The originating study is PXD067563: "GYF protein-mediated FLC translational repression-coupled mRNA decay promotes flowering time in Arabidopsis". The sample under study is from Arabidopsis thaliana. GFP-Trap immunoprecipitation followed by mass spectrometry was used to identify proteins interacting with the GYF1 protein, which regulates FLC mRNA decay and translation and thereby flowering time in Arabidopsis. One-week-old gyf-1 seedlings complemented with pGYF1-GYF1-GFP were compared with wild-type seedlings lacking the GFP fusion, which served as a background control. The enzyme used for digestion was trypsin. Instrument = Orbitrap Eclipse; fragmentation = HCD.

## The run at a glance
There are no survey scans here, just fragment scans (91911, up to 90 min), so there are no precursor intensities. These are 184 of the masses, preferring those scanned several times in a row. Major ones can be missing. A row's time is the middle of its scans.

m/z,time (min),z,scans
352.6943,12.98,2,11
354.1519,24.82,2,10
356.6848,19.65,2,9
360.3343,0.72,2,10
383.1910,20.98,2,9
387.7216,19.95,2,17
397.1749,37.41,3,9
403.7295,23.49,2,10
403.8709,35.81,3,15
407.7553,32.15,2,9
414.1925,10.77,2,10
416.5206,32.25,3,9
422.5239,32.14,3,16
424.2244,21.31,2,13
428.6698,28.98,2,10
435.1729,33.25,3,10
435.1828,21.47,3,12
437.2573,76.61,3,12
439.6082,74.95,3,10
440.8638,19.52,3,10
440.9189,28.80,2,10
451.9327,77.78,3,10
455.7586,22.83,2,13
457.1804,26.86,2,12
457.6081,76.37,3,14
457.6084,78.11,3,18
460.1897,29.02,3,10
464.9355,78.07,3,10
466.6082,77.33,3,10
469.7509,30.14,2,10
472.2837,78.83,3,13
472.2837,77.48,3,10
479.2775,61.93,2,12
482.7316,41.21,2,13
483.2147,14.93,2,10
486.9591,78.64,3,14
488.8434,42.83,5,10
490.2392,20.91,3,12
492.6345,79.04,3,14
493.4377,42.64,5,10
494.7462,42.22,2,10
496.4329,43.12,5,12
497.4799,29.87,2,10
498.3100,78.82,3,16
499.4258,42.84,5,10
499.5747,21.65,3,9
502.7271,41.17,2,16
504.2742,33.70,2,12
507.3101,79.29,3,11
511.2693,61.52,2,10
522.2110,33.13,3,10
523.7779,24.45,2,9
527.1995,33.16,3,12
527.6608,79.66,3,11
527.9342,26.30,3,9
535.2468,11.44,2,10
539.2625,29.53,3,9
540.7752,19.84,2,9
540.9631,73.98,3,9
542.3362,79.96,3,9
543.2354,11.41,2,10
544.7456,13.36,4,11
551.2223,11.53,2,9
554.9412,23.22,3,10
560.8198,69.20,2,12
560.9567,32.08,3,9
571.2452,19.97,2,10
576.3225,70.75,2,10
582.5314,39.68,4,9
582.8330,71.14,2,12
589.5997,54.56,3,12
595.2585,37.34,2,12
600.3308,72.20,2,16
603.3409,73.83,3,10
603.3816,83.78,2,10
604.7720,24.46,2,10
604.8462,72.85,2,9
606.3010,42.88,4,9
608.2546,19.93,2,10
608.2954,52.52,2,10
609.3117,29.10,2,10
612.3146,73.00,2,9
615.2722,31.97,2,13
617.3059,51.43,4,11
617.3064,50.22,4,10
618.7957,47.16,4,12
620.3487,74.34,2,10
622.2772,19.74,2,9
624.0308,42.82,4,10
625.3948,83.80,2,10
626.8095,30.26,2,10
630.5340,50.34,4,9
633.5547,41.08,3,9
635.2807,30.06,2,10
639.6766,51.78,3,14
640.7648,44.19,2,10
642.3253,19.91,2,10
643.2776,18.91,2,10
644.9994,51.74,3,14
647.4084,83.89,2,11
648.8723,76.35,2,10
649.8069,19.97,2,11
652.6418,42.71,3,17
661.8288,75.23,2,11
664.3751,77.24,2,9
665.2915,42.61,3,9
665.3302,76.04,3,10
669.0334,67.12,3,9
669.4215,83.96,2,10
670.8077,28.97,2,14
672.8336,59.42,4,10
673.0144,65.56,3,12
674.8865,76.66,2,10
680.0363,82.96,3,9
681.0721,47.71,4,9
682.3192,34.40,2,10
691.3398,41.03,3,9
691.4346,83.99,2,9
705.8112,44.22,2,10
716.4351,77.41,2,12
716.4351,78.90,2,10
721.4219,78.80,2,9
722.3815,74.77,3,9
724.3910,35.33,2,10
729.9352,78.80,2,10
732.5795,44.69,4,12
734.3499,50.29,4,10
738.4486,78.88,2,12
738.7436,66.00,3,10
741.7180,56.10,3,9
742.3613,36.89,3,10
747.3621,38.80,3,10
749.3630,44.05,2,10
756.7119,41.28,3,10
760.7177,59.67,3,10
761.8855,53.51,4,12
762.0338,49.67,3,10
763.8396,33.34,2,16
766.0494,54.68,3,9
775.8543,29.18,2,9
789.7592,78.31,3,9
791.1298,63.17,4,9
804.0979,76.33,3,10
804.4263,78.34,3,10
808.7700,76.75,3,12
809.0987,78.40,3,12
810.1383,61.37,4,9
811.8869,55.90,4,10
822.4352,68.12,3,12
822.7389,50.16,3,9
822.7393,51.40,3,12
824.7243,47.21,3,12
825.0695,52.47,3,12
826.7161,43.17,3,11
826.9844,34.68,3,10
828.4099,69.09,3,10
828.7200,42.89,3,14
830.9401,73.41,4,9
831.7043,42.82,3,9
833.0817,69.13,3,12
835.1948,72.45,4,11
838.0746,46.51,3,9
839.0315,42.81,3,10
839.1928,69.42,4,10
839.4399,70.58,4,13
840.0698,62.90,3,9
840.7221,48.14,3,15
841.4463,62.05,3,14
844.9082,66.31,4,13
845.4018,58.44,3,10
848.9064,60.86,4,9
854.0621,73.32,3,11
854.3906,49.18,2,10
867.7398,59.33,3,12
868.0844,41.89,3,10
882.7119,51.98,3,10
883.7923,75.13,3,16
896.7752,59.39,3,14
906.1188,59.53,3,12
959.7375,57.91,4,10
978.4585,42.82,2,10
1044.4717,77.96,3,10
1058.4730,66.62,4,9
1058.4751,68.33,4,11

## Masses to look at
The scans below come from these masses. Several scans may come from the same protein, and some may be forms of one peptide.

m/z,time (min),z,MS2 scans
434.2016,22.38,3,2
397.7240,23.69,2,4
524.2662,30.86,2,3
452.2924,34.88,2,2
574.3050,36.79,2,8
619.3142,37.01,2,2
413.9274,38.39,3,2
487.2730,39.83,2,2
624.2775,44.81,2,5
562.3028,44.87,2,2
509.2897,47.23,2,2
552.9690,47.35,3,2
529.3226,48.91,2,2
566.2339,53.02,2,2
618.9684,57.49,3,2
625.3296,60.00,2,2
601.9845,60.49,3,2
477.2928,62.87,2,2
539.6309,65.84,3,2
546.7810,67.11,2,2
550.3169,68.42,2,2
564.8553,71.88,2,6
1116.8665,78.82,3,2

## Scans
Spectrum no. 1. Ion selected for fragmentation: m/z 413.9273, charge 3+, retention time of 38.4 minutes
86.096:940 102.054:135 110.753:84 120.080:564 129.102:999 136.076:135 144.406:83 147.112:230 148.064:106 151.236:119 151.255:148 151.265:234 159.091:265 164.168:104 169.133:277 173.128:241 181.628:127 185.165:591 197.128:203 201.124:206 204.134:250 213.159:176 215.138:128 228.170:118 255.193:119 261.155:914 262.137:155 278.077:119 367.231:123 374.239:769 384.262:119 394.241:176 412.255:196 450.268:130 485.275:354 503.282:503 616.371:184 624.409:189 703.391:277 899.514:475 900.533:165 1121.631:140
Matches:
* LVKPVSLELGGK (99%)
Marked peaks:
86.096 940 imm. L/I
102.054 135 imm. E
110.753 84 unassigned
120.080 564 unassigned
129.102 999 y1-H2O
136.076 135 unassigned
144.406 83 unassigned
147.112 230 y1
148.064 106 unassigned
151.236 119 unassigned
151.255 148 unassigned
151.265 234 unassigned
159.091 265 unassigned
164.168 104 unassigned
169.133 277 internal PV-CO
173.128 241 internal SL-CO
181.628 127 unassigned
185.165 591 a2
197.128 203 internal PV
201.124 206 internal SL
204.134 250 y2
213.159 176 b2
215.138 128 unassigned
228.170 118 internal VK
255.193 119 unassigned
261.155 914 y3
262.137 155 unassigned
278.077 119 unassigned
367.231 123 unassigned
374.239 769 y4
384.262 119 unassigned
394.241 176 unassigned
412.255 196 internal KPVS
450.268 130 y9++
485.275 354 y5-H2O
503.282 503 y5
616.371 184 y6
624.409 189 b6
703.391 277 y7
899.514 475 y9
900.533 165 unassigned
1121.631 140 unassigned

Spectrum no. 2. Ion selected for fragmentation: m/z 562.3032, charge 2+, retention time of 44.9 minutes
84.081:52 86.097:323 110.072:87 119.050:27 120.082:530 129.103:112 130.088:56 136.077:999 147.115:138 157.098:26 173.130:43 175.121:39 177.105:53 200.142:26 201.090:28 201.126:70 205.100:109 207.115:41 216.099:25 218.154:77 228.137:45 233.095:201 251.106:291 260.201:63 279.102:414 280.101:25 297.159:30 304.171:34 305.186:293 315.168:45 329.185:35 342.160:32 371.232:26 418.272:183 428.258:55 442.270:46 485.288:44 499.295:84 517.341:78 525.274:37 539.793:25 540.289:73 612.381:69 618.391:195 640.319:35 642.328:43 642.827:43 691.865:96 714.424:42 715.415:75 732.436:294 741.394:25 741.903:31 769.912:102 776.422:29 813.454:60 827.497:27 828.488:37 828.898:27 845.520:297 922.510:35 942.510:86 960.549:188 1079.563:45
Matches:
* YDLNTVISAK (99%)
Marked peaks:
84.081 52 imm. K-NH3
86.097 323 imm. L/I
110.072 87 unassigned
119.050 27 unassigned
120.082 530 unassigned
129.103 112 y1-H2O
130.088 56 y1-NH3
136.077 999 imm. Y
147.115 138 y1
157.098 26 unassigned
173.130 43 unassigned
175.121 39 unassigned
177.105 53 unassigned
200.142 26 y2-H2O
201.090 28 unassigned
201.126 70 y2-NH3
205.100 109 unassigned
207.115 41 unassigned
216.099 25 internal NT
218.154 77 y2
228.137 45 internal LN
233.095 201 unassigned
251.106 291 a2
260.201 63 unassigned
279.102 414 b2
280.101 25 unassigned
297.159 30 internal NTV-H2O
304.171 34 unassigned
305.186 293 y3
315.168 45 internal NTV
329.185 35 internal LNT
342.160 32 unassigned
371.232 26 internal VISA
418.272 183 y4
428.258 55 internal LNTV
442.270 46 unassigned
485.288 44 unassigned
499.295 84 unassigned
517.341 78 y5
525.274 37 unassigned
539.793 25 unassigned
540.289 73 unassigned
612.381 69 unassigned
618.391 195 y6
640.319 35 unassigned
642.328 43 unassigned
642.827 43 unassigned
691.865 96 unassigned
714.424 42 y7-H2O
715.415 75 y7-NH3
732.436 294 y7
741.394 25 unassigned
741.903 31 unassigned
769.912 102 unassigned
776.422 29 unassigned
813.454 60 unassigned
827.497 27 unassigned
828.488 37 y8-NH3
828.898 27 unassigned
845.520 297 y8
922.510 35 unassigned
942.510 86 unassigned
960.549 188 y9
1079.563 45 unassigned

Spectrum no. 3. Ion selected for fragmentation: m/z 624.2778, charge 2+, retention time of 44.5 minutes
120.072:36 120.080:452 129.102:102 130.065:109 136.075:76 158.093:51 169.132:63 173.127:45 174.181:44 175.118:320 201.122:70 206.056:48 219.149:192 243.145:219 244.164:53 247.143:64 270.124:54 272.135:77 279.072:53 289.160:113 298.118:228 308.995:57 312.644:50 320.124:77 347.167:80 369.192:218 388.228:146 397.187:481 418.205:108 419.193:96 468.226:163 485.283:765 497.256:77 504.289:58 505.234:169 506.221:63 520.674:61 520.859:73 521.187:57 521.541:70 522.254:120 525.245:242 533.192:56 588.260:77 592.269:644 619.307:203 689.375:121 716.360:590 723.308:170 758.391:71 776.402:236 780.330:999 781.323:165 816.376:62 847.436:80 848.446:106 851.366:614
Matches: not identified

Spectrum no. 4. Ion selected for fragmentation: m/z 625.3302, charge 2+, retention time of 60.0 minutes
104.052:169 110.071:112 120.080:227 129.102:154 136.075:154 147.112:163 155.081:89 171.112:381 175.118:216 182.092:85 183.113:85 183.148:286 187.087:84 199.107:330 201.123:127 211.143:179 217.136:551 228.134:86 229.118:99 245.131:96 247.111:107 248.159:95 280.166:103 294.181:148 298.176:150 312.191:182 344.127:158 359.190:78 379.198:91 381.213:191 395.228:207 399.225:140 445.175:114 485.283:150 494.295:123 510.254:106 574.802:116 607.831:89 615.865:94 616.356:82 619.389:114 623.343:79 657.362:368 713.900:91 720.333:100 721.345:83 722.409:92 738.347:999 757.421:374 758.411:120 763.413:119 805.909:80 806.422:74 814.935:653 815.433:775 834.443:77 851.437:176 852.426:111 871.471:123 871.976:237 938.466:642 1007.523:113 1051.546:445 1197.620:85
Matches:
* TPLSLPMDTFK (99%)
Marked peaks:
104.052 169 imm. M
110.071 112 unassigned
120.080 227 imm. F
129.102 154 y1-H2O
136.075 154 unassigned
147.112 163 y1
155.081 89 unassigned
171.112 381 a2
175.118 216 unassigned
182.092 85 unassigned
183.113 85 unassigned
183.148 286 unassigned
187.087 84 unassigned
199.107 330 b2
201.123 127 unassigned
211.143 179 unassigned
217.136 551 unassigned
228.134 86 unassigned
229.118 99 unassigned
245.131 96 unassigned
247.111 107 unassigned
248.159 95 unassigned
280.166 103 internal PLS-H2O
294.181 148 y2
298.176 150 internal PLS
312.191 182 b3
344.127 158 internal PMD
359.190 78 unassigned
379.198 91 unassigned
381.213 191 b4-H2O
395.228 207 y3
399.225 140 b4
445.175 114 internal PMDT
485.283 150 unassigned
494.295 123 b5-H2O
510.254 106 y4
574.802 116 y10++
607.831 89 unassigned
615.865 94 unassigned
616.356 82 unassigned
619.389 114 unassigned
623.343 79 unassigned
657.362 368 unassigned
713.900 91 unassigned
720.333 100 y6-H2O
721.345 83 unassigned
722.409 92 unassigned
738.347 999 y6
757.421 374 unassigned
758.411 120 unassigned
763.413 119 unassigned
805.909 80 unassigned
806.422 74 unassigned
814.935 653 unassigned
815.433 775 unassigned
834.443 77 unassigned
851.437 176 y7
852.426 111 unassigned
871.471 123 unassigned
871.976 237 unassigned
938.466 642 y8
1007.523 113 unassigned
1051.546 445 y9
1197.620 85 unassigned

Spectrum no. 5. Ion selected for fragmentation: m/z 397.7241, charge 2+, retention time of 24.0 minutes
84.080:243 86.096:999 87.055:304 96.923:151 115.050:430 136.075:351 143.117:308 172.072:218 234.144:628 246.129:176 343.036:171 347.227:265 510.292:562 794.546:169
Matches:
* GGGLYLSK (90%)
Marked peaks:
84.080 243 imm. K-NH3
86.096 999 imm. L/I
87.055 304 a2
96.923 151 unassigned
115.050 430 b2
136.075 351 imm. Y
143.117 308 unassigned
172.072 218 b3
234.144 628 y2
246.129 176 unassigned
343.036 171 unassigned
347.227 265 y3
510.292 562 y4
794.546 169 unassigned

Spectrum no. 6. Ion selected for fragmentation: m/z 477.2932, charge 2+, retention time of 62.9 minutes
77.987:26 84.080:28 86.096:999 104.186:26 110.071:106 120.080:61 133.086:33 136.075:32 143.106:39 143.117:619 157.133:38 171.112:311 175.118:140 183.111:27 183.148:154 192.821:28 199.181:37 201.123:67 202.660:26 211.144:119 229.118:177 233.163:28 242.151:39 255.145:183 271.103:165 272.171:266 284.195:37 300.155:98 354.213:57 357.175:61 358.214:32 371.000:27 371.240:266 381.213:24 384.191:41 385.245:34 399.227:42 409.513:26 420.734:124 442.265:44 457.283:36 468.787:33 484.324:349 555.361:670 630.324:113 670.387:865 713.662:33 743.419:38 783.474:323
Matches:
* GLLDAIVPR (99%)
Marked peaks:
77.987 26 unassigned
84.080 28 unassigned
86.096 999 imm. L/I
104.186 26 unassigned
110.071 106 unassigned
120.080 61 unassigned
133.086 33 unassigned
136.075 32 unassigned
143.106 39 unassigned
143.117 619 a2
157.133 38 unassigned
171.112 311 b2
175.118 140 y1
183.111 27 unassigned
183.148 154 unassigned
192.821 28 unassigned
199.181 37 unassigned
201.123 67 internal LD-CO
202.660 26 unassigned
211.144 119 unassigned
229.118 177 internal LD
233.163 28 unassigned
242.151 39 unassigned
255.145 183 y2-NH3
271.103 165 unassigned
272.171 266 y2
284.195 37 b3
300.155 98 internal LDA
354.213 57 y3-NH3
357.175 61 unassigned
358.214 32 unassigned
371.000 27 unassigned
371.240 266 y3
381.213 24 b4-H2O
384.191 41 unassigned
385.245 34 unassigned
399.227 42 b4
409.513 26 unassigned
420.734 124 unassigned
442.265 44 unassigned
457.283 36 unassigned
468.787 33 unassigned
484.324 349 y4
555.361 670 y5
630.324 113 unassigned
670.387 865 y6
713.662 33 unassigned
743.419 38 unassigned
783.474 323 y7

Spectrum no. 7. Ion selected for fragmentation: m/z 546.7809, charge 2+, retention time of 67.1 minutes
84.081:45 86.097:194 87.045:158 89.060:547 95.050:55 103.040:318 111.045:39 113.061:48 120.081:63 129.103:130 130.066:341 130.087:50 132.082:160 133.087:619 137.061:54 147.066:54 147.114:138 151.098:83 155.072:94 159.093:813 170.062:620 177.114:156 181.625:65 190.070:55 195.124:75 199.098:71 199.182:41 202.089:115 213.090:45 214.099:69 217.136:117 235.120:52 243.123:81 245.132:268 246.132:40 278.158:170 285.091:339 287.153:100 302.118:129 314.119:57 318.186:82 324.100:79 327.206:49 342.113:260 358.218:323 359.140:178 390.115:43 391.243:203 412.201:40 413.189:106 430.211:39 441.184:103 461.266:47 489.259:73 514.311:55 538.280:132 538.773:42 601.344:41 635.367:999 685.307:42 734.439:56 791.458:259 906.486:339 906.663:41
Matches:
* WDGVPFLMK (99%)
Marked peaks:
84.081 45 imm. K-NH3
86.097 194 imm. L/I
87.045 158 unassigned
89.060 547 unassigned
95.050 55 unassigned
103.040 318 unassigned
111.045 39 unassigned
113.061 48 unassigned
120.081 63 imm. F
129.103 130 y1-H2O
130.066 341 unassigned
130.087 50 y1-NH3
132.082 160 unassigned
133.087 619 unassigned
137.061 54 unassigned
147.066 54 unassigned
147.114 138 y1
151.098 83 unassigned
155.072 94 unassigned
159.093 813 imm. W
170.062 620 unassigned
177.114 156 unassigned
181.625 65 unassigned
190.070 55 unassigned
195.124 75 unassigned
199.098 71 unassigned
199.182 41 unassigned
202.089 115 unassigned
213.090 45 unassigned
214.099 69 unassigned
217.136 117 unassigned
235.120 52 unassigned
243.123 81 unassigned
245.132 268 unassigned
246.132 40 unassigned
278.158 170 y2
285.091 339 unassigned
287.153 100 unassigned
302.118 129 b2
314.119 57 unassigned
318.186 82 y5++
324.100 79 unassigned
327.206 49 unassigned
342.113 260 unassigned
358.218 323 internal PFL
359.140 178 b3
390.115 43 unassigned
391.243 203 y3
412.201 40 unassigned
413.189 106 unassigned
430.211 39 unassigned
441.184 103 unassigned
461.266 47 unassigned
489.259 73 internal PFLM
514.311 55 unassigned
538.280 132 prec-NH3++
538.773 42 unassigned
601.344 41 unassigned
635.367 999 y5
685.307 42 unassigned
734.439 56 y6
791.458 259 y7
906.486 339 y8
906.663 41 unassigned

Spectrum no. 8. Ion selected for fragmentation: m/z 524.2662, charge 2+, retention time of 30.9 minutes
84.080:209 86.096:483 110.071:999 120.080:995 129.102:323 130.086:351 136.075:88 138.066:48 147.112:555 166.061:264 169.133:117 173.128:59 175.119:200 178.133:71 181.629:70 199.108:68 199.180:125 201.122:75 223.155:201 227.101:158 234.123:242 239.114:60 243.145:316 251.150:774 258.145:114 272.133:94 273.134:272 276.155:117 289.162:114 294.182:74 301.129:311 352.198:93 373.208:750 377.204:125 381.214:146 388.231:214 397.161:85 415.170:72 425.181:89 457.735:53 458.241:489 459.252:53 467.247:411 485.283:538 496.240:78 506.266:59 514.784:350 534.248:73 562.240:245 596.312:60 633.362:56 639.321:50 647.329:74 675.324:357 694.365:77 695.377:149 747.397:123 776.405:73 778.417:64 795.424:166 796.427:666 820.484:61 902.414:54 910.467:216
Matches:
* HYNFLPEK (99%)
Marked peaks:
84.080 209 imm. K-NH3
86.096 483 imm. L/I
110.071 999 imm. H
120.080 995 imm. F
129.102 323 y1-H2O
130.086 351 y1-NH3
136.075 88 imm. Y
138.066 48 unassigned
147.112 555 y1
166.061 264 unassigned
169.133 117 unassigned
173.128 59 unassigned
175.119 200 unassigned
178.133 71 unassigned
181.629 70 unassigned
199.108 68 internal PE-CO
199.180 125 unassigned
201.122 75 unassigned
223.155 201 unassigned
227.101 158 internal PE
234.123 242 unassigned
239.114 60 unassigned
243.145 316 unassigned
251.150 774 unassigned
258.145 114 y2-H2O
272.133 94 unassigned
273.134 272 a2
276.155 117 y2
289.162 114 unassigned
294.182 74 unassigned
301.129 311 b2
352.198 93 unassigned
373.208 750 y3
377.204 125 unassigned
381.214 146 unassigned
388.231 214 unassigned
397.161 85 b3-H2O
415.170 72 b3
425.181 89 internal YNF
457.735 53 unassigned
458.241 489 unassigned
459.252 53 unassigned
467.247 411 unassigned
485.283 538 unassigned
496.240 78 unassigned
506.266 59 unassigned
514.784 350 unassigned
534.248 73 a4
562.240 245 b4
596.312 60 unassigned
633.362 56 y5
639.321 50 unassigned
647.329 74 a5
675.324 357 b5
694.365 77 unassigned
695.377 149 unassigned
747.397 123 y6
776.405 73 unassigned
778.417 64 unassigned
795.424 166 unassigned
796.427 666 unassigned
820.484 61 unassigned
902.414 54 unassigned
910.467 216 y7
Apparently also in the isolation window: LHTVVDSFK, 2+, precursor 523.29. Ions: b2 251.150, y2 294.182, b3 352.198, y3 381.214, y4 496.240, y7 795.424

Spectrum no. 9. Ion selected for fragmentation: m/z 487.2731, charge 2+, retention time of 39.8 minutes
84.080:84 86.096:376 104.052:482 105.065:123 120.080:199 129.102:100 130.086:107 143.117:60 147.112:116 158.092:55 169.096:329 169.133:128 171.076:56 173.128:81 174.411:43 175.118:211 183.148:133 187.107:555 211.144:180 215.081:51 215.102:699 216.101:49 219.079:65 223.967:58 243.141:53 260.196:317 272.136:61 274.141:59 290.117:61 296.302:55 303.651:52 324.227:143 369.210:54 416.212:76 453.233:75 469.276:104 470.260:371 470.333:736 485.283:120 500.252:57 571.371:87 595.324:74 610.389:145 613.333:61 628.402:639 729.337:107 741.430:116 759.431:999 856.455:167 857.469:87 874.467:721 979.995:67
Matches:
* VDMGTPILK (99%)
Marked peaks:
84.080 84 imm. K-NH3
86.096 376 imm. L/I
104.052 482 imm. M
105.065 123 unassigned
120.080 199 unassigned
129.102 100 y1-H2O
130.086 107 y1-NH3
143.117 60 unassigned
147.112 116 y1
158.092 55 unassigned
169.096 329 unassigned
169.133 128 unassigned
171.076 56 unassigned
173.128 81 unassigned
174.411 43 unassigned
175.118 211 unassigned
183.148 133 internal PI-CO
187.107 555 a2
211.144 180 internal PI
215.081 51 unassigned
215.102 699 b2
216.101 49 unassigned
219.079 65 unassigned
223.967 58 unassigned
243.141 53 unassigned
260.196 317 y2
272.136 61 unassigned
274.141 59 unassigned
290.117 61 internal MGT
296.302 55 unassigned
303.651 52 unassigned
324.227 143 internal PIL
369.210 54 internal GTPI
416.212 76 unassigned
453.233 75 unassigned
469.276 104 unassigned
470.260 371 unassigned
470.333 736 y4
485.283 120 unassigned
500.252 57 unassigned
571.371 87 unassigned
595.324 74 unassigned
610.389 145 y6-H2O
613.333 61 unassigned
628.402 639 y6
729.337 107 unassigned
741.430 116 y7-H2O
759.431 999 y7
856.455 167 y8-H2O
857.469 87 unassigned
874.467 721 y8
979.995 67 unassigned

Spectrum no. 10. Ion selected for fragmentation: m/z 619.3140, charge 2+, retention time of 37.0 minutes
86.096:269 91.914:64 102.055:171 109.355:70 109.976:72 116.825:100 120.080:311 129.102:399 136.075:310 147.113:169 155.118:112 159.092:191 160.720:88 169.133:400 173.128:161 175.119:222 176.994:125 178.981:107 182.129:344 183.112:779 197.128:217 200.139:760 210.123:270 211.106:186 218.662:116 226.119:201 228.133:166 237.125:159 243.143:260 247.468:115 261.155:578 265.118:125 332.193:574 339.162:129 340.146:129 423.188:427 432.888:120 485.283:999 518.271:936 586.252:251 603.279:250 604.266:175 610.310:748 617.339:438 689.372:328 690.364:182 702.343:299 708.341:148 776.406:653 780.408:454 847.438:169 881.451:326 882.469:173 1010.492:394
Matches:
* QVETYVWANK (99%)
Marked peaks:
86.096 269 unassigned
91.914 64 unassigned
102.055 171 imm. E
109.355 70 unassigned
109.976 72 unassigned
116.825 100 unassigned
120.080 311 unassigned
129.102 399 y1-H2O
136.075 310 imm. Y
147.113 169 y1
155.118 112 unassigned
159.092 191 imm. W
160.720 88 unassigned
169.133 400 unassigned
173.128 161 unassigned
175.119 222 unassigned
176.994 125 unassigned
178.981 107 unassigned
182.129 344 unassigned
183.112 779 unassigned
197.128 217 unassigned
200.139 760 a2
210.123 270 b2-H2O
211.106 186 b2-NH3
218.662 116 unassigned
226.119 201 unassigned
228.133 166 b2
237.125 159 internal TY-CO
243.143 260 y2-H2O
247.468 115 unassigned
261.155 578 y2
265.118 125 internal TY
332.193 574 y3
339.162 129 b3-H2O
340.146 129 b3-NH3
423.188 427 unassigned
432.888 120 unassigned
485.283 999 unassigned
518.271 936 y4
586.252 251 unassigned
603.279 250 b5-H2O
604.266 175 b5-NH3
610.310 748 prec-H2O++
617.339 438 y5
689.372 328 unassigned
690.364 182 unassigned
702.343 299 b6-H2O
708.341 148 unassigned
776.406 653 unassigned
780.408 454 y6
847.438 169 unassigned
881.451 326 y7
882.469 173 unassigned
1010.492 394 y8

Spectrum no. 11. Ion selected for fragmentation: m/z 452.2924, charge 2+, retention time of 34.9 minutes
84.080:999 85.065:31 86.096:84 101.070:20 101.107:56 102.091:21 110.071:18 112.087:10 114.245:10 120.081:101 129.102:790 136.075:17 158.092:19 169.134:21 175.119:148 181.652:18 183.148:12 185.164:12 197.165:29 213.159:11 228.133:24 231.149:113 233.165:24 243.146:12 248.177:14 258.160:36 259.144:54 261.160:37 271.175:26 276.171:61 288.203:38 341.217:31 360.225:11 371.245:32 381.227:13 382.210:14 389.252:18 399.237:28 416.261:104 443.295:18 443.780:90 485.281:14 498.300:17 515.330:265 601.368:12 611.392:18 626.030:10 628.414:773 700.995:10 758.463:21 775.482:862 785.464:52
Matches:
* KFLVQLR (99%)
Marked peaks:
84.080 999 imm. K-NH3
85.065 31 unassigned
86.096 84 imm. L/I
101.070 20 imm. Q
101.107 56 a1
102.091 21 unassigned
110.071 18 unassigned
112.087 10 imm. R-NH3
114.245 10 unassigned
120.081 101 imm. F
129.102 790 unassigned
136.075 17 unassigned
158.092 19 y1-NH3
169.134 21 unassigned
175.119 148 y1
181.652 18 unassigned
183.148 12 unassigned
185.164 12 internal LV-CO
197.165 29 unassigned
213.159 11 internal LV
228.133 24 internal VQ
231.149 113 unassigned
233.165 24 internal FL-CO
243.146 12 unassigned
248.177 14 a2
258.160 36 b2-H2O
259.144 54 b2-NH3
261.160 37 internal FL
271.175 26 y2-NH3
276.171 61 b2
288.203 38 y2
341.217 31 internal LVQ
360.225 11 internal FLV
371.245 32 b3-H2O
381.227 13 unassigned
382.210 14 unassigned
389.252 18 b3
399.237 28 y3-NH3
416.261 104 y3
443.295 18 unassigned
443.780 90 prec-NH3++
485.281 14 unassigned
498.300 17 y4-NH3
515.330 265 y4
601.368 12 unassigned
611.392 18 y5-NH3
626.030 10 unassigned
628.414 773 y5
700.995 10 unassigned
758.463 21 unassigned
775.482 862 y6
785.464 52 unassigned

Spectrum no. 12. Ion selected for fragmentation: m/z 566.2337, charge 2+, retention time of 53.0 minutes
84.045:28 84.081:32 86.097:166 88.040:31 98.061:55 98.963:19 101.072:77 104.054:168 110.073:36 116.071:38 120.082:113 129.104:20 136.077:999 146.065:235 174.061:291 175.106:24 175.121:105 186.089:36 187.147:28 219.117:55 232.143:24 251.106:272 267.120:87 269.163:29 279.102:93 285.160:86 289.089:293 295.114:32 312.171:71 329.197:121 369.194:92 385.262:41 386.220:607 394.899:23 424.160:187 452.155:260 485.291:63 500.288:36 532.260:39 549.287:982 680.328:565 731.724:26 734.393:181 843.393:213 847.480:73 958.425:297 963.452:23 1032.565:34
Matches:
* [Acetyl]-MDYMYGPGR (99%)
Marked peaks:
84.045 28 unassigned
84.081 32 unassigned
86.097 166 unassigned
88.040 31 imm. D
98.061 55 unassigned
98.963 19 unassigned
101.072 77 unassigned
104.054 168 imm. M
110.073 36 unassigned
116.071 38 unassigned
120.082 113 unassigned
129.104 20 unassigned
136.077 999 imm. Y
146.065 235 a1
174.061 291 b1
175.106 24 unassigned
175.121 105 y1
186.089 36 unassigned
187.147 28 unassigned
219.117 55 unassigned
232.143 24 y2
251.106 272 internal DY-CO
267.120 87 internal YM-CO
269.163 29 unassigned
279.102 93 internal DY
285.160 86 unassigned
289.089 293 b2
295.114 32 internal YM
312.171 71 y3-NH3
329.197 121 y3
369.194 92 y4-NH3
385.262 41 unassigned
386.220 607 y4
394.899 23 unassigned
424.160 187 a3
452.155 260 b3
485.291 63 unassigned
500.288 36 unassigned
532.260 39 y5-NH3
549.287 982 y5
680.328 565 y6
731.724 26 unassigned
734.393 181 unassigned
843.393 213 y7
847.480 73 unassigned
958.425 297 y8
963.452 23 unassigned
1032.565 34 unassigned

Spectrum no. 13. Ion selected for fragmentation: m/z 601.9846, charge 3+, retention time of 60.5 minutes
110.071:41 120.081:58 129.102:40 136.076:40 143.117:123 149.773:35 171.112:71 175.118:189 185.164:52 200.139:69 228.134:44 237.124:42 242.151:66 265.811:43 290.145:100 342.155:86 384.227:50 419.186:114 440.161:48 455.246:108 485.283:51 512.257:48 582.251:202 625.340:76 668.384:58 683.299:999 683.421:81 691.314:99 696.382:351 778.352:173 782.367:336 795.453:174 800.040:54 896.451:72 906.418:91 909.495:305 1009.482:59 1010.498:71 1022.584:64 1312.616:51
Matches:
* FGHLGLAVNLVTYEDR (99%)
Marked peaks:
110.071 41 imm. H
120.081 58 imm. F
129.102 40 unassigned
136.076 40 imm. Y
143.117 123 internal LG-CO
149.773 35 unassigned
171.112 71 internal LG
175.118 189 y1
185.164 52 unassigned
200.139 69 internal NL-CO
228.134 44 internal NL
237.124 42 unassigned
242.151 66 internal GLA
265.811 43 unassigned
290.145 100 y2
342.155 86 b3
384.227 50 unassigned
419.186 114 y3
440.161 48 unassigned
455.246 108 b4
485.283 51 unassigned
512.257 48 b5
582.251 202 y4
625.340 76 b6
668.384 58 a7
683.299 999 y5
683.421 81 unassigned
691.314 99 unassigned
696.382 351 b7
778.352 173 unassigned
782.367 336 y6
795.453 174 b8
800.040 54 unassigned
896.451 72 unassigned
906.418 91 unassigned
909.495 305 b9
1009.482 59 y8
1010.498 71 unassigned
1022.584 64 b10
1312.616 51 unassigned

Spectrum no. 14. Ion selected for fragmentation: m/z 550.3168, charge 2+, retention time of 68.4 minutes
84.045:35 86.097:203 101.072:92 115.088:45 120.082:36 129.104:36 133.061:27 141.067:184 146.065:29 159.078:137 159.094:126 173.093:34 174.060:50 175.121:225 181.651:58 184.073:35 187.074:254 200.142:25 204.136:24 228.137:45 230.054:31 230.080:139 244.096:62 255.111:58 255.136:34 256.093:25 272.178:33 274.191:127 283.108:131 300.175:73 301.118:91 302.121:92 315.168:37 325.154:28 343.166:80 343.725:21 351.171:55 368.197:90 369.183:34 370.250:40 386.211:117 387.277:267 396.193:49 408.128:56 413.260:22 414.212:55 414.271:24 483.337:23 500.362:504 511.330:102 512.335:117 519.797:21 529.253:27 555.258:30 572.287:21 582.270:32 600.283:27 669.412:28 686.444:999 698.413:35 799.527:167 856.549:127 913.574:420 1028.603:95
Matches:
* ADGGLWLLVR (99%)
Marked peaks:
84.045 35 unassigned
86.097 203 imm. L/I
101.072 92 unassigned
115.088 45 unassigned
120.082 36 unassigned
129.104 36 unassigned
133.061 27 unassigned
141.067 184 unassigned
146.065 29 unassigned
159.078 137 a2
159.094 126 imm. W
173.093 34 unassigned
174.060 50 unassigned
175.121 225 y1
181.651 58 unassigned
184.073 35 unassigned
187.074 254 b2
200.142 25 unassigned
204.136 24 unassigned
228.137 45 internal GGL
230.054 31 unassigned
230.080 139 internal DGG
244.096 62 b3
255.111 58 unassigned
255.136 34 unassigned
256.093 25 unassigned
272.178 33 internal LW-CO
274.191 127 y2
283.108 131 b4-H2O
300.175 73 internal LW
301.118 91 b4
302.121 92 unassigned
315.168 37 unassigned
325.154 28 unassigned
343.166 80 internal DGGL
343.725 21 y5++
351.171 55 unassigned
368.197 90 unassigned
369.183 34 unassigned
370.250 40 y3-NH3
386.211 117 unassigned
387.277 267 y3
396.193 49 b5-H2O
408.128 56 unassigned
413.260 22 internal LWL
414.212 55 unassigned
414.271 24 unassigned
483.337 23 y4-NH3
500.362 504 y4
511.330 102 unassigned
512.335 117 unassigned
519.797 21 unassigned
529.253 27 unassigned
555.258 30 unassigned
572.287 21 a6
582.270 32 b6-H2O
600.283 27 b6
669.412 28 y5-NH3
686.444 999 y5
698.413 35 unassigned
799.527 167 y6
856.549 127 y7
913.574 420 y8
1028.603 95 y9

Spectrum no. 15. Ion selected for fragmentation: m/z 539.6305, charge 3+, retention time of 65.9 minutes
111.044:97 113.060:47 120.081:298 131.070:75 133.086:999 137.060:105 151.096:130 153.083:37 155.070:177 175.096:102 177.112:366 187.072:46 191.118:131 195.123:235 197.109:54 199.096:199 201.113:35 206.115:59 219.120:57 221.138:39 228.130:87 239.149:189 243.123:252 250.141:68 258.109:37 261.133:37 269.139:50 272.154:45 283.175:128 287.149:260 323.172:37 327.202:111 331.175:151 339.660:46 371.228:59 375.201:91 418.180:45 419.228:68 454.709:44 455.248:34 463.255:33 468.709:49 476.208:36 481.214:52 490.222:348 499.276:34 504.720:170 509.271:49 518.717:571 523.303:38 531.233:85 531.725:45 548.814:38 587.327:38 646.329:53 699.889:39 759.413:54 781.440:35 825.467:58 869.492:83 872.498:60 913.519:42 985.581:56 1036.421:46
Matches:
* FAGEVQLLLHYAGAK (90%)
Marked peaks:
111.044 97 unassigned
113.060 47 unassigned
120.081 298 imm. F
131.070 75 unassigned
133.086 999 unassigned
137.060 105 unassigned
151.096 130 unassigned
153.083 37 unassigned
155.070 177 unassigned
175.096 102 unassigned
177.112 366 unassigned
187.072 46 unassigned
191.118 131 a2
195.123 235 unassigned
197.109 54 unassigned
199.096 199 unassigned
201.113 35 unassigned
206.115 59 unassigned
219.120 57 unassigned
221.138 39 unassigned
228.130 87 unassigned
239.149 189 unassigned
243.123 252 unassigned
250.141 68 unassigned
258.109 37 unassigned
261.133 37 unassigned
269.139 50 unassigned
272.154 45 unassigned
283.175 128 unassigned
287.149 260 unassigned
323.172 37 unassigned
327.202 111 unassigned
331.175 151 unassigned
339.660 46 unassigned
371.228 59 unassigned
375.201 91 unassigned
418.180 45 unassigned
419.228 68 unassigned
454.709 44 unassigned
455.248 34 unassigned
463.255 33 unassigned
468.709 49 unassigned
476.208 36 unassigned
481.214 52 unassigned
490.222 348 unassigned
499.276 34 unassigned
504.720 170 unassigned
509.271 49 y5
518.717 571 unassigned
523.303 38 unassigned
531.233 85 unassigned
531.725 45 unassigned
548.814 38 y10-NH3++
587.327 38 unassigned
646.329 53 y6
699.889 39 y13++
759.413 54 y7
781.440 35 unassigned
825.467 58 unassigned
869.492 83 unassigned
872.498 60 y8
913.519 42 unassigned
985.581 56 y9
1036.421 46 unassigned

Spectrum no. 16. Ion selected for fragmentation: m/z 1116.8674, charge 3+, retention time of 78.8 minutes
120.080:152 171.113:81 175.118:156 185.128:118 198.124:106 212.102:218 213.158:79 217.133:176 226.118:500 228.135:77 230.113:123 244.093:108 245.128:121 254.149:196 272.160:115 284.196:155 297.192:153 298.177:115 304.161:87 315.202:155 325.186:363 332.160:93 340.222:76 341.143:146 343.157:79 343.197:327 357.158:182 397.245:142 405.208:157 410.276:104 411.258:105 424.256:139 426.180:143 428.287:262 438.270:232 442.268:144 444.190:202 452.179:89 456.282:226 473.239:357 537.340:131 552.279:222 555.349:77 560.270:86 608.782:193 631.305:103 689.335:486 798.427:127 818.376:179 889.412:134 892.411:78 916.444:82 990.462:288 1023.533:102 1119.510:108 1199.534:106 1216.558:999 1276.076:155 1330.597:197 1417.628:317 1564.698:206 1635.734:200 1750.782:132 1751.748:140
Matches:
* LGTALVQDPQMSPFLDAFSNPETAEHFTER (99%)
Marked peaks:
120.080 152 imm. F
171.113 81 b2
175.118 156 y1
185.128 118 internal AL
198.124 106 internal PQ-CO
212.102 218 internal NP
213.158 79 internal LV
217.133 176 internal PF-CO
226.118 500 internal PQ
228.135 77 internal VQ
230.113 123 internal GTA
244.093 108 internal QD
245.128 121 internal PF
254.149 196 b3-H2O
272.160 115 b3
284.196 155 internal ALV
297.192 153 unassigned
298.177 115 unassigned
304.161 87 y2
315.202 155 a4
325.186 363 b4-H2O
332.160 93 internal SPF
340.222 76 unassigned
341.143 146 internal QDP
343.157 79 unassigned
343.197 327 b4
357.158 182 internal PQM
397.245 142 unassigned
405.208 157 y3
410.276 104 unassigned
411.258 105 unassigned
424.256 139 unassigned
426.180 143 unassigned
428.287 262 a5
438.270 232 b5-H2O
442.268 144 unassigned
444.190 202 internal PQMS
452.179 89 unassigned
456.282 226 b5
473.239 357 internal PFLD
537.340 131 b6-H2O
552.279 222 y4
555.349 77 b6
560.270 86 unassigned
608.782 193 y10++
631.305 103 unassigned
689.335 486 y5
798.427 127 b8
818.376 179 y6
889.412 134 y7
892.411 78 unassigned
916.444 82 unassigned
990.462 288 y8
1023.533 102 unassigned
1119.510 108 y9
1199.534 106 y10-NH3
1216.558 999 y10
1276.076 155 y22++
1330.597 197 y11
1417.628 317 y12
1564.698 206 y13
1635.734 200 y14
1750.782 132 unassigned
1751.748 140 unassigned

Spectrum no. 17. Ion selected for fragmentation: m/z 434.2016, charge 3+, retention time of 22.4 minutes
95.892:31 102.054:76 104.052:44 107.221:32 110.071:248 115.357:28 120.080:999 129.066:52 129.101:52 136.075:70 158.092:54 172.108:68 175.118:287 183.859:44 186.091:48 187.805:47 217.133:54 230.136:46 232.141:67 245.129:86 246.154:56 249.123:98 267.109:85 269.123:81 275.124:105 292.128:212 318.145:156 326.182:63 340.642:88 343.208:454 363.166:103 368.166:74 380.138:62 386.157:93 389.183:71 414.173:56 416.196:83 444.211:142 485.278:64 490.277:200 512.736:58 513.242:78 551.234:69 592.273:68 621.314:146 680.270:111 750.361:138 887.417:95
Matches:
* FEHHEMFPAR (99%)
Marked peaks:
95.892 31 unassigned
102.054 76 imm. E
104.052 44 imm. M
107.221 32 unassigned
110.071 248 imm. H
115.357 28 unassigned
120.080 999 imm. F
129.066 52 unassigned
129.101 52 unassigned
136.075 70 unassigned
158.092 54 y1-NH3
172.108 68 y3++
175.118 287 y1
183.859 44 unassigned
186.091 48 unassigned
187.805 47 unassigned
217.133 54 internal FP-CO
230.136 46 unassigned
232.141 67 unassigned
245.129 86 internal FP
246.154 56 y2
249.123 98 a2
267.109 85 internal EH
269.123 81 unassigned
275.124 105 internal HH
292.128 212 unassigned
318.145 156 unassigned
326.182 63 y3-NH3
340.642 88 b5++
343.208 454 y3
363.166 103 unassigned
368.166 74 unassigned
380.138 62 unassigned
386.157 93 unassigned
389.183 71 unassigned
414.173 56 b3
416.196 83 unassigned
444.211 142 y7++
485.278 64 unassigned
490.277 200 y4
512.736 58 y8++
513.242 78 unassigned
551.234 69 b4
592.273 68 unassigned
621.314 146 y5
680.270 111 b5
750.361 138 y6
887.417 95 y7

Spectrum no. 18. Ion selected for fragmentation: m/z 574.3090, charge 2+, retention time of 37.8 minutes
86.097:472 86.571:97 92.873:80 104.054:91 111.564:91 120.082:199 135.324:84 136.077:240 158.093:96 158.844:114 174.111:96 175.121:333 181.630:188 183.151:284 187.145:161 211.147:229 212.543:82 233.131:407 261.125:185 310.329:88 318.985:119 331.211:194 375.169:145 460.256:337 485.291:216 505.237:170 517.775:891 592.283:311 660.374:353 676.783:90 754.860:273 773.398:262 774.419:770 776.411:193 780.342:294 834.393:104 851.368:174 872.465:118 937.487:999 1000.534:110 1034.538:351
Matches:
* LPYNSIEGVR (99%)
Marked peaks:
86.097 472 imm. L/I
86.571 97 unassigned
92.873 80 unassigned
104.054 91 unassigned
111.564 91 unassigned
120.082 199 unassigned
135.324 84 unassigned
136.077 240 imm. Y
158.093 96 y1-NH3
158.844 114 unassigned
174.111 96 unassigned
175.121 333 y1
181.630 188 unassigned
183.151 284 a2
187.145 161 unassigned
211.147 229 b2
212.543 82 unassigned
233.131 407 internal PY-CO
261.125 185 internal PY
310.329 88 unassigned
318.985 119 unassigned
331.211 194 y3
375.169 145 internal PYN
460.256 337 y4
485.291 216 unassigned
505.237 170 unassigned
517.775 891 y9++
592.283 311 unassigned
660.374 353 y6
676.783 90 unassigned
754.860 273 unassigned
773.398 262 unassigned
774.419 770 y7
776.411 193 unassigned
780.342 294 unassigned
834.393 104 unassigned
851.368 174 unassigned
872.465 118 unassigned
937.487 999 y8
1000.534 110 unassigned
1034.538 351 y9

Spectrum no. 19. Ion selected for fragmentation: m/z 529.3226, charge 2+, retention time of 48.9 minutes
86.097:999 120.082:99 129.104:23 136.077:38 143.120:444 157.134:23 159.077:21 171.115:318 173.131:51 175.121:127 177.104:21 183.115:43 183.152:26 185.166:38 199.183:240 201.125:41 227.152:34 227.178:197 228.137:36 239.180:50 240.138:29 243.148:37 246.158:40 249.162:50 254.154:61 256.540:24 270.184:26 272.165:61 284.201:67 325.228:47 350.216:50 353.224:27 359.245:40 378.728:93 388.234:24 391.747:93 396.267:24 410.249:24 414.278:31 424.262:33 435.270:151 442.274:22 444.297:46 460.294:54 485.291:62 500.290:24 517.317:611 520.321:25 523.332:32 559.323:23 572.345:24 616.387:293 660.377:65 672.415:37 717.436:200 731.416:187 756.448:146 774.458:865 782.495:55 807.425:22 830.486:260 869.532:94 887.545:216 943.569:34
Matches:
* GLLGTVGTIAR (99%)
Marked peaks:
86.097 999 imm. L/I
120.082 99 unassigned
129.104 23 unassigned
136.077 38 unassigned
143.120 444 a2
157.134 23 unassigned
159.077 21 internal GT
171.115 318 b2
173.131 51 internal TV-CO
175.121 127 y1
177.104 21 unassigned
183.115 43 internal TV-H2O
183.152 26 unassigned
185.166 38 unassigned
199.183 240 unassigned
201.125 41 internal TV
227.152 34 unassigned
227.178 197 unassigned
228.137 36 unassigned
239.180 50 unassigned
240.138 29 unassigned
243.148 37 unassigned
246.158 40 y2
249.162 50 unassigned
254.154 61 internal LGT-H2O
256.540 24 unassigned
270.184 26 unassigned
272.165 61 internal LGT
284.201 67 b3
325.228 47 unassigned
350.216 50 y7-H2O++
353.224 27 unassigned
359.245 40 y3
378.728 93 y8-H2O++
388.234 24 unassigned
391.747 93 unassigned
396.267 24 unassigned
410.249 24 unassigned
414.278 31 a5
424.262 33 b5-H2O
435.270 151 y9-H2O++
442.274 22 b5
444.297 46 unassigned
460.294 54 y4
485.291 62 unassigned
500.290 24 y5-NH3
517.317 611 y5
520.321 25 prec-H2O++
523.332 32 b6-H2O
559.323 23 unassigned
572.345 24 unassigned
616.387 293 y6
660.377 65 unassigned
672.415 37 unassigned
717.436 200 y7
731.416 187 unassigned
756.448 146 y8-H2O
774.458 865 y8
782.495 55 unassigned
807.425 22 unassigned
830.486 260 unassigned
869.532 94 y9-H2O
887.545 216 y9
943.569 34 unassigned
Apparently also in the isolation window: ILVATDLVGR, 2+, precursor 528.82. Ions: b2 227.178, y4 444.297, y6 660.377, y7 731.416, y8 830.486, y9 943.569

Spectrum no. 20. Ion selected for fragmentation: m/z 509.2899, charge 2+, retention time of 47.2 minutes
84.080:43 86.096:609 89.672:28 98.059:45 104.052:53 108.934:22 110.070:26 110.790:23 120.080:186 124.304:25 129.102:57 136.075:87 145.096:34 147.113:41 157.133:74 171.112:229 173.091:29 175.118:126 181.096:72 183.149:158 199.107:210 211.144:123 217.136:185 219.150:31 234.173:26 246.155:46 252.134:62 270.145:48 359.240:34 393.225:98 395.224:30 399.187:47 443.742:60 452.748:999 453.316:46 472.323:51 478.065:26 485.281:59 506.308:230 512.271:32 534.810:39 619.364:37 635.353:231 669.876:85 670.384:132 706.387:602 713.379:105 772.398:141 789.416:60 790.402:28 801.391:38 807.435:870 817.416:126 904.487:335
Matches:
* IPTAELFAR (99%)
Marked peaks:
84.080 43 unassigned
86.096 609 imm. L/I
89.672 28 unassigned
98.059 45 unassigned
104.052 53 unassigned
108.934 22 unassigned
110.070 26 unassigned
110.790 23 unassigned
120.080 186 imm. F
124.304 25 unassigned
129.102 57 unassigned
136.075 87 unassigned
145.096 34 internal TA-CO
147.113 41 unassigned
157.133 74 unassigned
171.112 229 internal PT-CO
173.091 29 internal TA
175.118 126 y1
181.096 72 internal PT-H2O
183.149 158 a2
199.107 210 internal PT
211.144 123 b2
217.136 185 unassigned
219.150 31 unassigned
234.173 26 unassigned
246.155 46 y2
252.134 62 internal PTA-H2O
270.145 48 internal PTA
359.240 34 unassigned
393.225 98 y3
395.224 30 unassigned
399.187 47 internal PTAE
443.742 60 y8-H2O++
452.748 999 y8++
453.316 46 unassigned
472.323 51 unassigned
478.065 26 unassigned
485.281 59 unassigned
506.308 230 y4
512.271 32 b5
534.810 39 unassigned
619.364 37 unassigned
635.353 231 y5
669.876 85 unassigned
670.384 132 unassigned
706.387 602 y6
713.379 105 unassigned
772.398 141 unassigned
789.416 60 unassigned
790.402 28 y7-NH3
801.391 38 unassigned
807.435 870 y7
817.416 126 unassigned
904.487 335 y8

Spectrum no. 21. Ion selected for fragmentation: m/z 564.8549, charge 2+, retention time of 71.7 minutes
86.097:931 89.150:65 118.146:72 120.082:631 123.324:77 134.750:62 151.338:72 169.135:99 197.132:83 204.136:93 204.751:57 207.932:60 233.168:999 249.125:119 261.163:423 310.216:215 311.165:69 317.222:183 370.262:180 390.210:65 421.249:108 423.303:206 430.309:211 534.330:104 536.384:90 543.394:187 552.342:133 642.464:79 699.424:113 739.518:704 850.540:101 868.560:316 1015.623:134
Matches:
* IFEPVLLLGK (99%)
Marked peaks:
86.097 931 imm. L/I
89.150 65 unassigned
118.146 72 unassigned
120.082 631 imm. F
123.324 77 unassigned
134.750 62 unassigned
151.338 72 unassigned
169.135 99 internal PV-CO
197.132 83 internal PV
204.136 93 y2
204.751 57 unassigned
207.932 60 unassigned
233.168 999 a2
249.125 119 unassigned
261.163 423 b2
310.216 215 internal PVL
311.165 69 unassigned
317.222 183 y3
370.262 180 y7++
390.210 65 b3
421.249 108 unassigned
423.303 206 internal PVLL
430.309 211 y4
534.330 104 unassigned
536.384 90 internal PVLLL
543.394 187 y5
552.342 133 unassigned
642.464 79 y6
699.424 113 b6
739.518 704 y7
850.540 101 y8-H2O
868.560 316 y8
1015.623 134 y9

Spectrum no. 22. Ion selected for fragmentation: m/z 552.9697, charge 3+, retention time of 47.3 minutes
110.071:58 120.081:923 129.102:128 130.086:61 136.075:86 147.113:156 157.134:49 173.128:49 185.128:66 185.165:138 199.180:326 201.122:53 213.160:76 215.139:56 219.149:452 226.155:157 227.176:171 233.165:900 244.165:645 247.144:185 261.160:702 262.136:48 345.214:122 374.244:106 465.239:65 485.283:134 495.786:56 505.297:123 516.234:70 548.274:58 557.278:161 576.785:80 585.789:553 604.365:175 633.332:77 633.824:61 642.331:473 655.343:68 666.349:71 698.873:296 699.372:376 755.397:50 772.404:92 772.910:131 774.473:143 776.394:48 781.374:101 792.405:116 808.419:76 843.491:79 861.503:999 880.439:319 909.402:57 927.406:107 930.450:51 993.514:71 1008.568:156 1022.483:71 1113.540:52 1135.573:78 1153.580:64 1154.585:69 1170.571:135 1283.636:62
Matches:
* IFLLGPSHHFYTPK (99%)
Marked peaks:
110.071 58 imm. H
120.081 923 imm. F
129.102 128 y1-H2O
130.086 61 y1-NH3
136.075 86 imm. Y
147.113 156 y1
157.134 49 unassigned
173.128 49 unassigned
185.128 66 unassigned
185.165 138 unassigned
199.180 326 internal LL-CO
201.122 53 unassigned
213.160 76 unassigned
215.139 56 unassigned
219.149 452 unassigned
226.155 157 y2-H2O
227.176 171 internal LL
233.165 900 a2
244.165 645 y2
247.144 185 unassigned
261.160 702 b2
262.136 48 unassigned
345.214 122 y3
374.244 106 b3
465.239 65 y7++
485.283 134 unassigned
495.786 56 unassigned
505.297 123 unassigned
516.234 70 unassigned
548.274 58 y9-H2O++
557.278 161 y9++
576.785 80 y10-H2O++
585.789 553 y10++
604.365 175 unassigned
633.332 77 y11-H2O++
633.824 61 y11-NH3++
642.331 473 y11++
655.343 68 y5
666.349 71 unassigned
698.873 296 y12++
699.372 376 y12++ 13C
755.397 50 unassigned
772.404 92 y13++
772.910 131 y13++ 13C
774.473 143 unassigned
776.394 48 unassigned
781.374 101 unassigned
792.405 116 y6
808.419 76 unassigned
843.491 79 unassigned
861.503 999 unassigned
880.439 319 unassigned
909.402 57 unassigned
927.406 107 unassigned
930.450 51 unassigned
993.514 71 unassigned
1008.568 156 unassigned
1022.483 71 unassigned
1113.540 52 y9
1135.573 78 unassigned
1153.580 64 unassigned
1154.585 69 unassigned
1170.571 135 y10
1283.636 62 unassigned

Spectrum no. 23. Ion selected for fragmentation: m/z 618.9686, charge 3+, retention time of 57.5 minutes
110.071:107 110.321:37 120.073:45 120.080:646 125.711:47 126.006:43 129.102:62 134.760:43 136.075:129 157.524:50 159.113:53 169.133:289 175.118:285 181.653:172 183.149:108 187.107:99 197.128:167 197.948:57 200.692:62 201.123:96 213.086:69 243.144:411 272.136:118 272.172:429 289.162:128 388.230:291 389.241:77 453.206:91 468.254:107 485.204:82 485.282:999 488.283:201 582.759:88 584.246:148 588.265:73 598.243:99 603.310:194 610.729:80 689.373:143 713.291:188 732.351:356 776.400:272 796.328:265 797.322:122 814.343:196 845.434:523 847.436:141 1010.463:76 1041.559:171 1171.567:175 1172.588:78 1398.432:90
Matches:
* HSIDMETPVLEDALER (99%)
Marked peaks:
110.071 107 imm. H
110.321 37 unassigned
120.073 45 unassigned
120.080 646 unassigned
125.711 47 unassigned
126.006 43 unassigned
129.102 62 unassigned
134.760 43 unassigned
136.075 129 unassigned
157.524 50 unassigned
159.113 53 unassigned
169.133 289 unassigned
175.118 285 y1
181.653 172 unassigned
183.149 108 unassigned
187.107 99 unassigned
197.128 167 unassigned
197.948 57 unassigned
200.692 62 unassigned
201.123 96 unassigned
213.086 69 unassigned
243.144 411 unassigned
272.136 118 unassigned
272.172 429 unassigned
289.162 128 unassigned
388.230 291 unassigned
389.241 77 unassigned
453.206 91 b4
468.254 107 unassigned
485.204 82 unassigned
485.282 999 unassigned
488.283 201 y4
582.759 88 unassigned
584.246 148 b5
588.265 73 unassigned
598.243 99 unassigned
603.310 194 y5
610.729 80 unassigned
689.373 143 unassigned
713.291 188 b6
732.351 356 y6
776.400 272 unassigned
796.328 265 b7-H2O
797.322 122 unassigned
814.343 196 b7
845.434 523 y7
847.436 141 unassigned
1010.463 76 b9
1041.559 171 y9
1171.567 175 unassigned
1172.588 78 unassigned
1398.432 90 unassigned

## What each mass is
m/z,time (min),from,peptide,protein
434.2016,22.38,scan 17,FEHHEMFPAR,DAPF
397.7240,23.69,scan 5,GGGLYLSK,HCF136
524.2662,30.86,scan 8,HYNFLPEK,CORI3
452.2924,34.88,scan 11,KFLVQLR,atpA
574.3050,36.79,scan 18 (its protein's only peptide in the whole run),LPYNSIEGVR,EMB1467 (rests on one peptide)
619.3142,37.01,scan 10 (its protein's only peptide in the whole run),QVETYVWANK,AIG2B (rests on one peptide)
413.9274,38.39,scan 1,LVKPVSLELGGK,ALDH10A9
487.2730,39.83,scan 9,VDMGTPILK,DAPF
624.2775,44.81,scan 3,unlabelled,-
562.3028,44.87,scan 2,YDLNTVISAK,PSBQ2
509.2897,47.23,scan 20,IPTAELFAR,MPPbeta
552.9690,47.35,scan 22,IFLLGPSHHFYTPK,AmmeMemoRadiSam system protein B (Q9SIR5)
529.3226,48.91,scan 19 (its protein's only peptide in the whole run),GLLGTVGTIAR,PUMP1 (rests on one peptide)
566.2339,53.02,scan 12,[Acetyl]-MDYMYGPGR,AGT1
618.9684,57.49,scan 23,HSIDMETPVLEDALER,CORI3
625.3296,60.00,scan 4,TPLSLPMDTFK,ALDH10A9
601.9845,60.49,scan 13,FGHLGLAVNLVTYEDR,RH6 (or a close relative)
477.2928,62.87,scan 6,GLLDAIVPR,accD
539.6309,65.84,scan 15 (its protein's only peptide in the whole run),FAGEVQLLLHYAGAK,At4g34150 (Q945K9) (rests on one peptide)
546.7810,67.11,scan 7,WDGVPFLMK,G6PD1 (or a close relative)
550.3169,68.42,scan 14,ADGGLWLLVR,HCF136
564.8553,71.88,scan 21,IFEPVLLLGK,RPS16C (or a close relative)
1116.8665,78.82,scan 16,LGTALVQDPQMSPFLDAFSNPETAEHFTER,AKR2A

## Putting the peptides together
- Scans 1 and 4: 2 peptides of Aminoaldehyde dehydrogenase ALDH10A9, peroxisomal (ALDH10A9, Q9STS1). These scans cover residues 134-144 and 253-264 of its 503 residues.
- Scans 5 and 14: 2 peptides of Photosystem II stability/assembly factor HCF136, chloroplastic (HCF136, O82660). These scans cover residues 298-315 of its 403 residues.
- Scans 8 and 23: 2 peptides of Cystine lyase CORI3 (CORI3, Q9SUR6). These scans cover residues 150-157 and 385-400 of its 422 residues.
- Scans 9 and 17: 2 peptides of Diaminopimelate epimerase, chloroplastic (DAPF, Q9LFG2). These scans cover residues 194-202 and 267-276 of its 362 residues.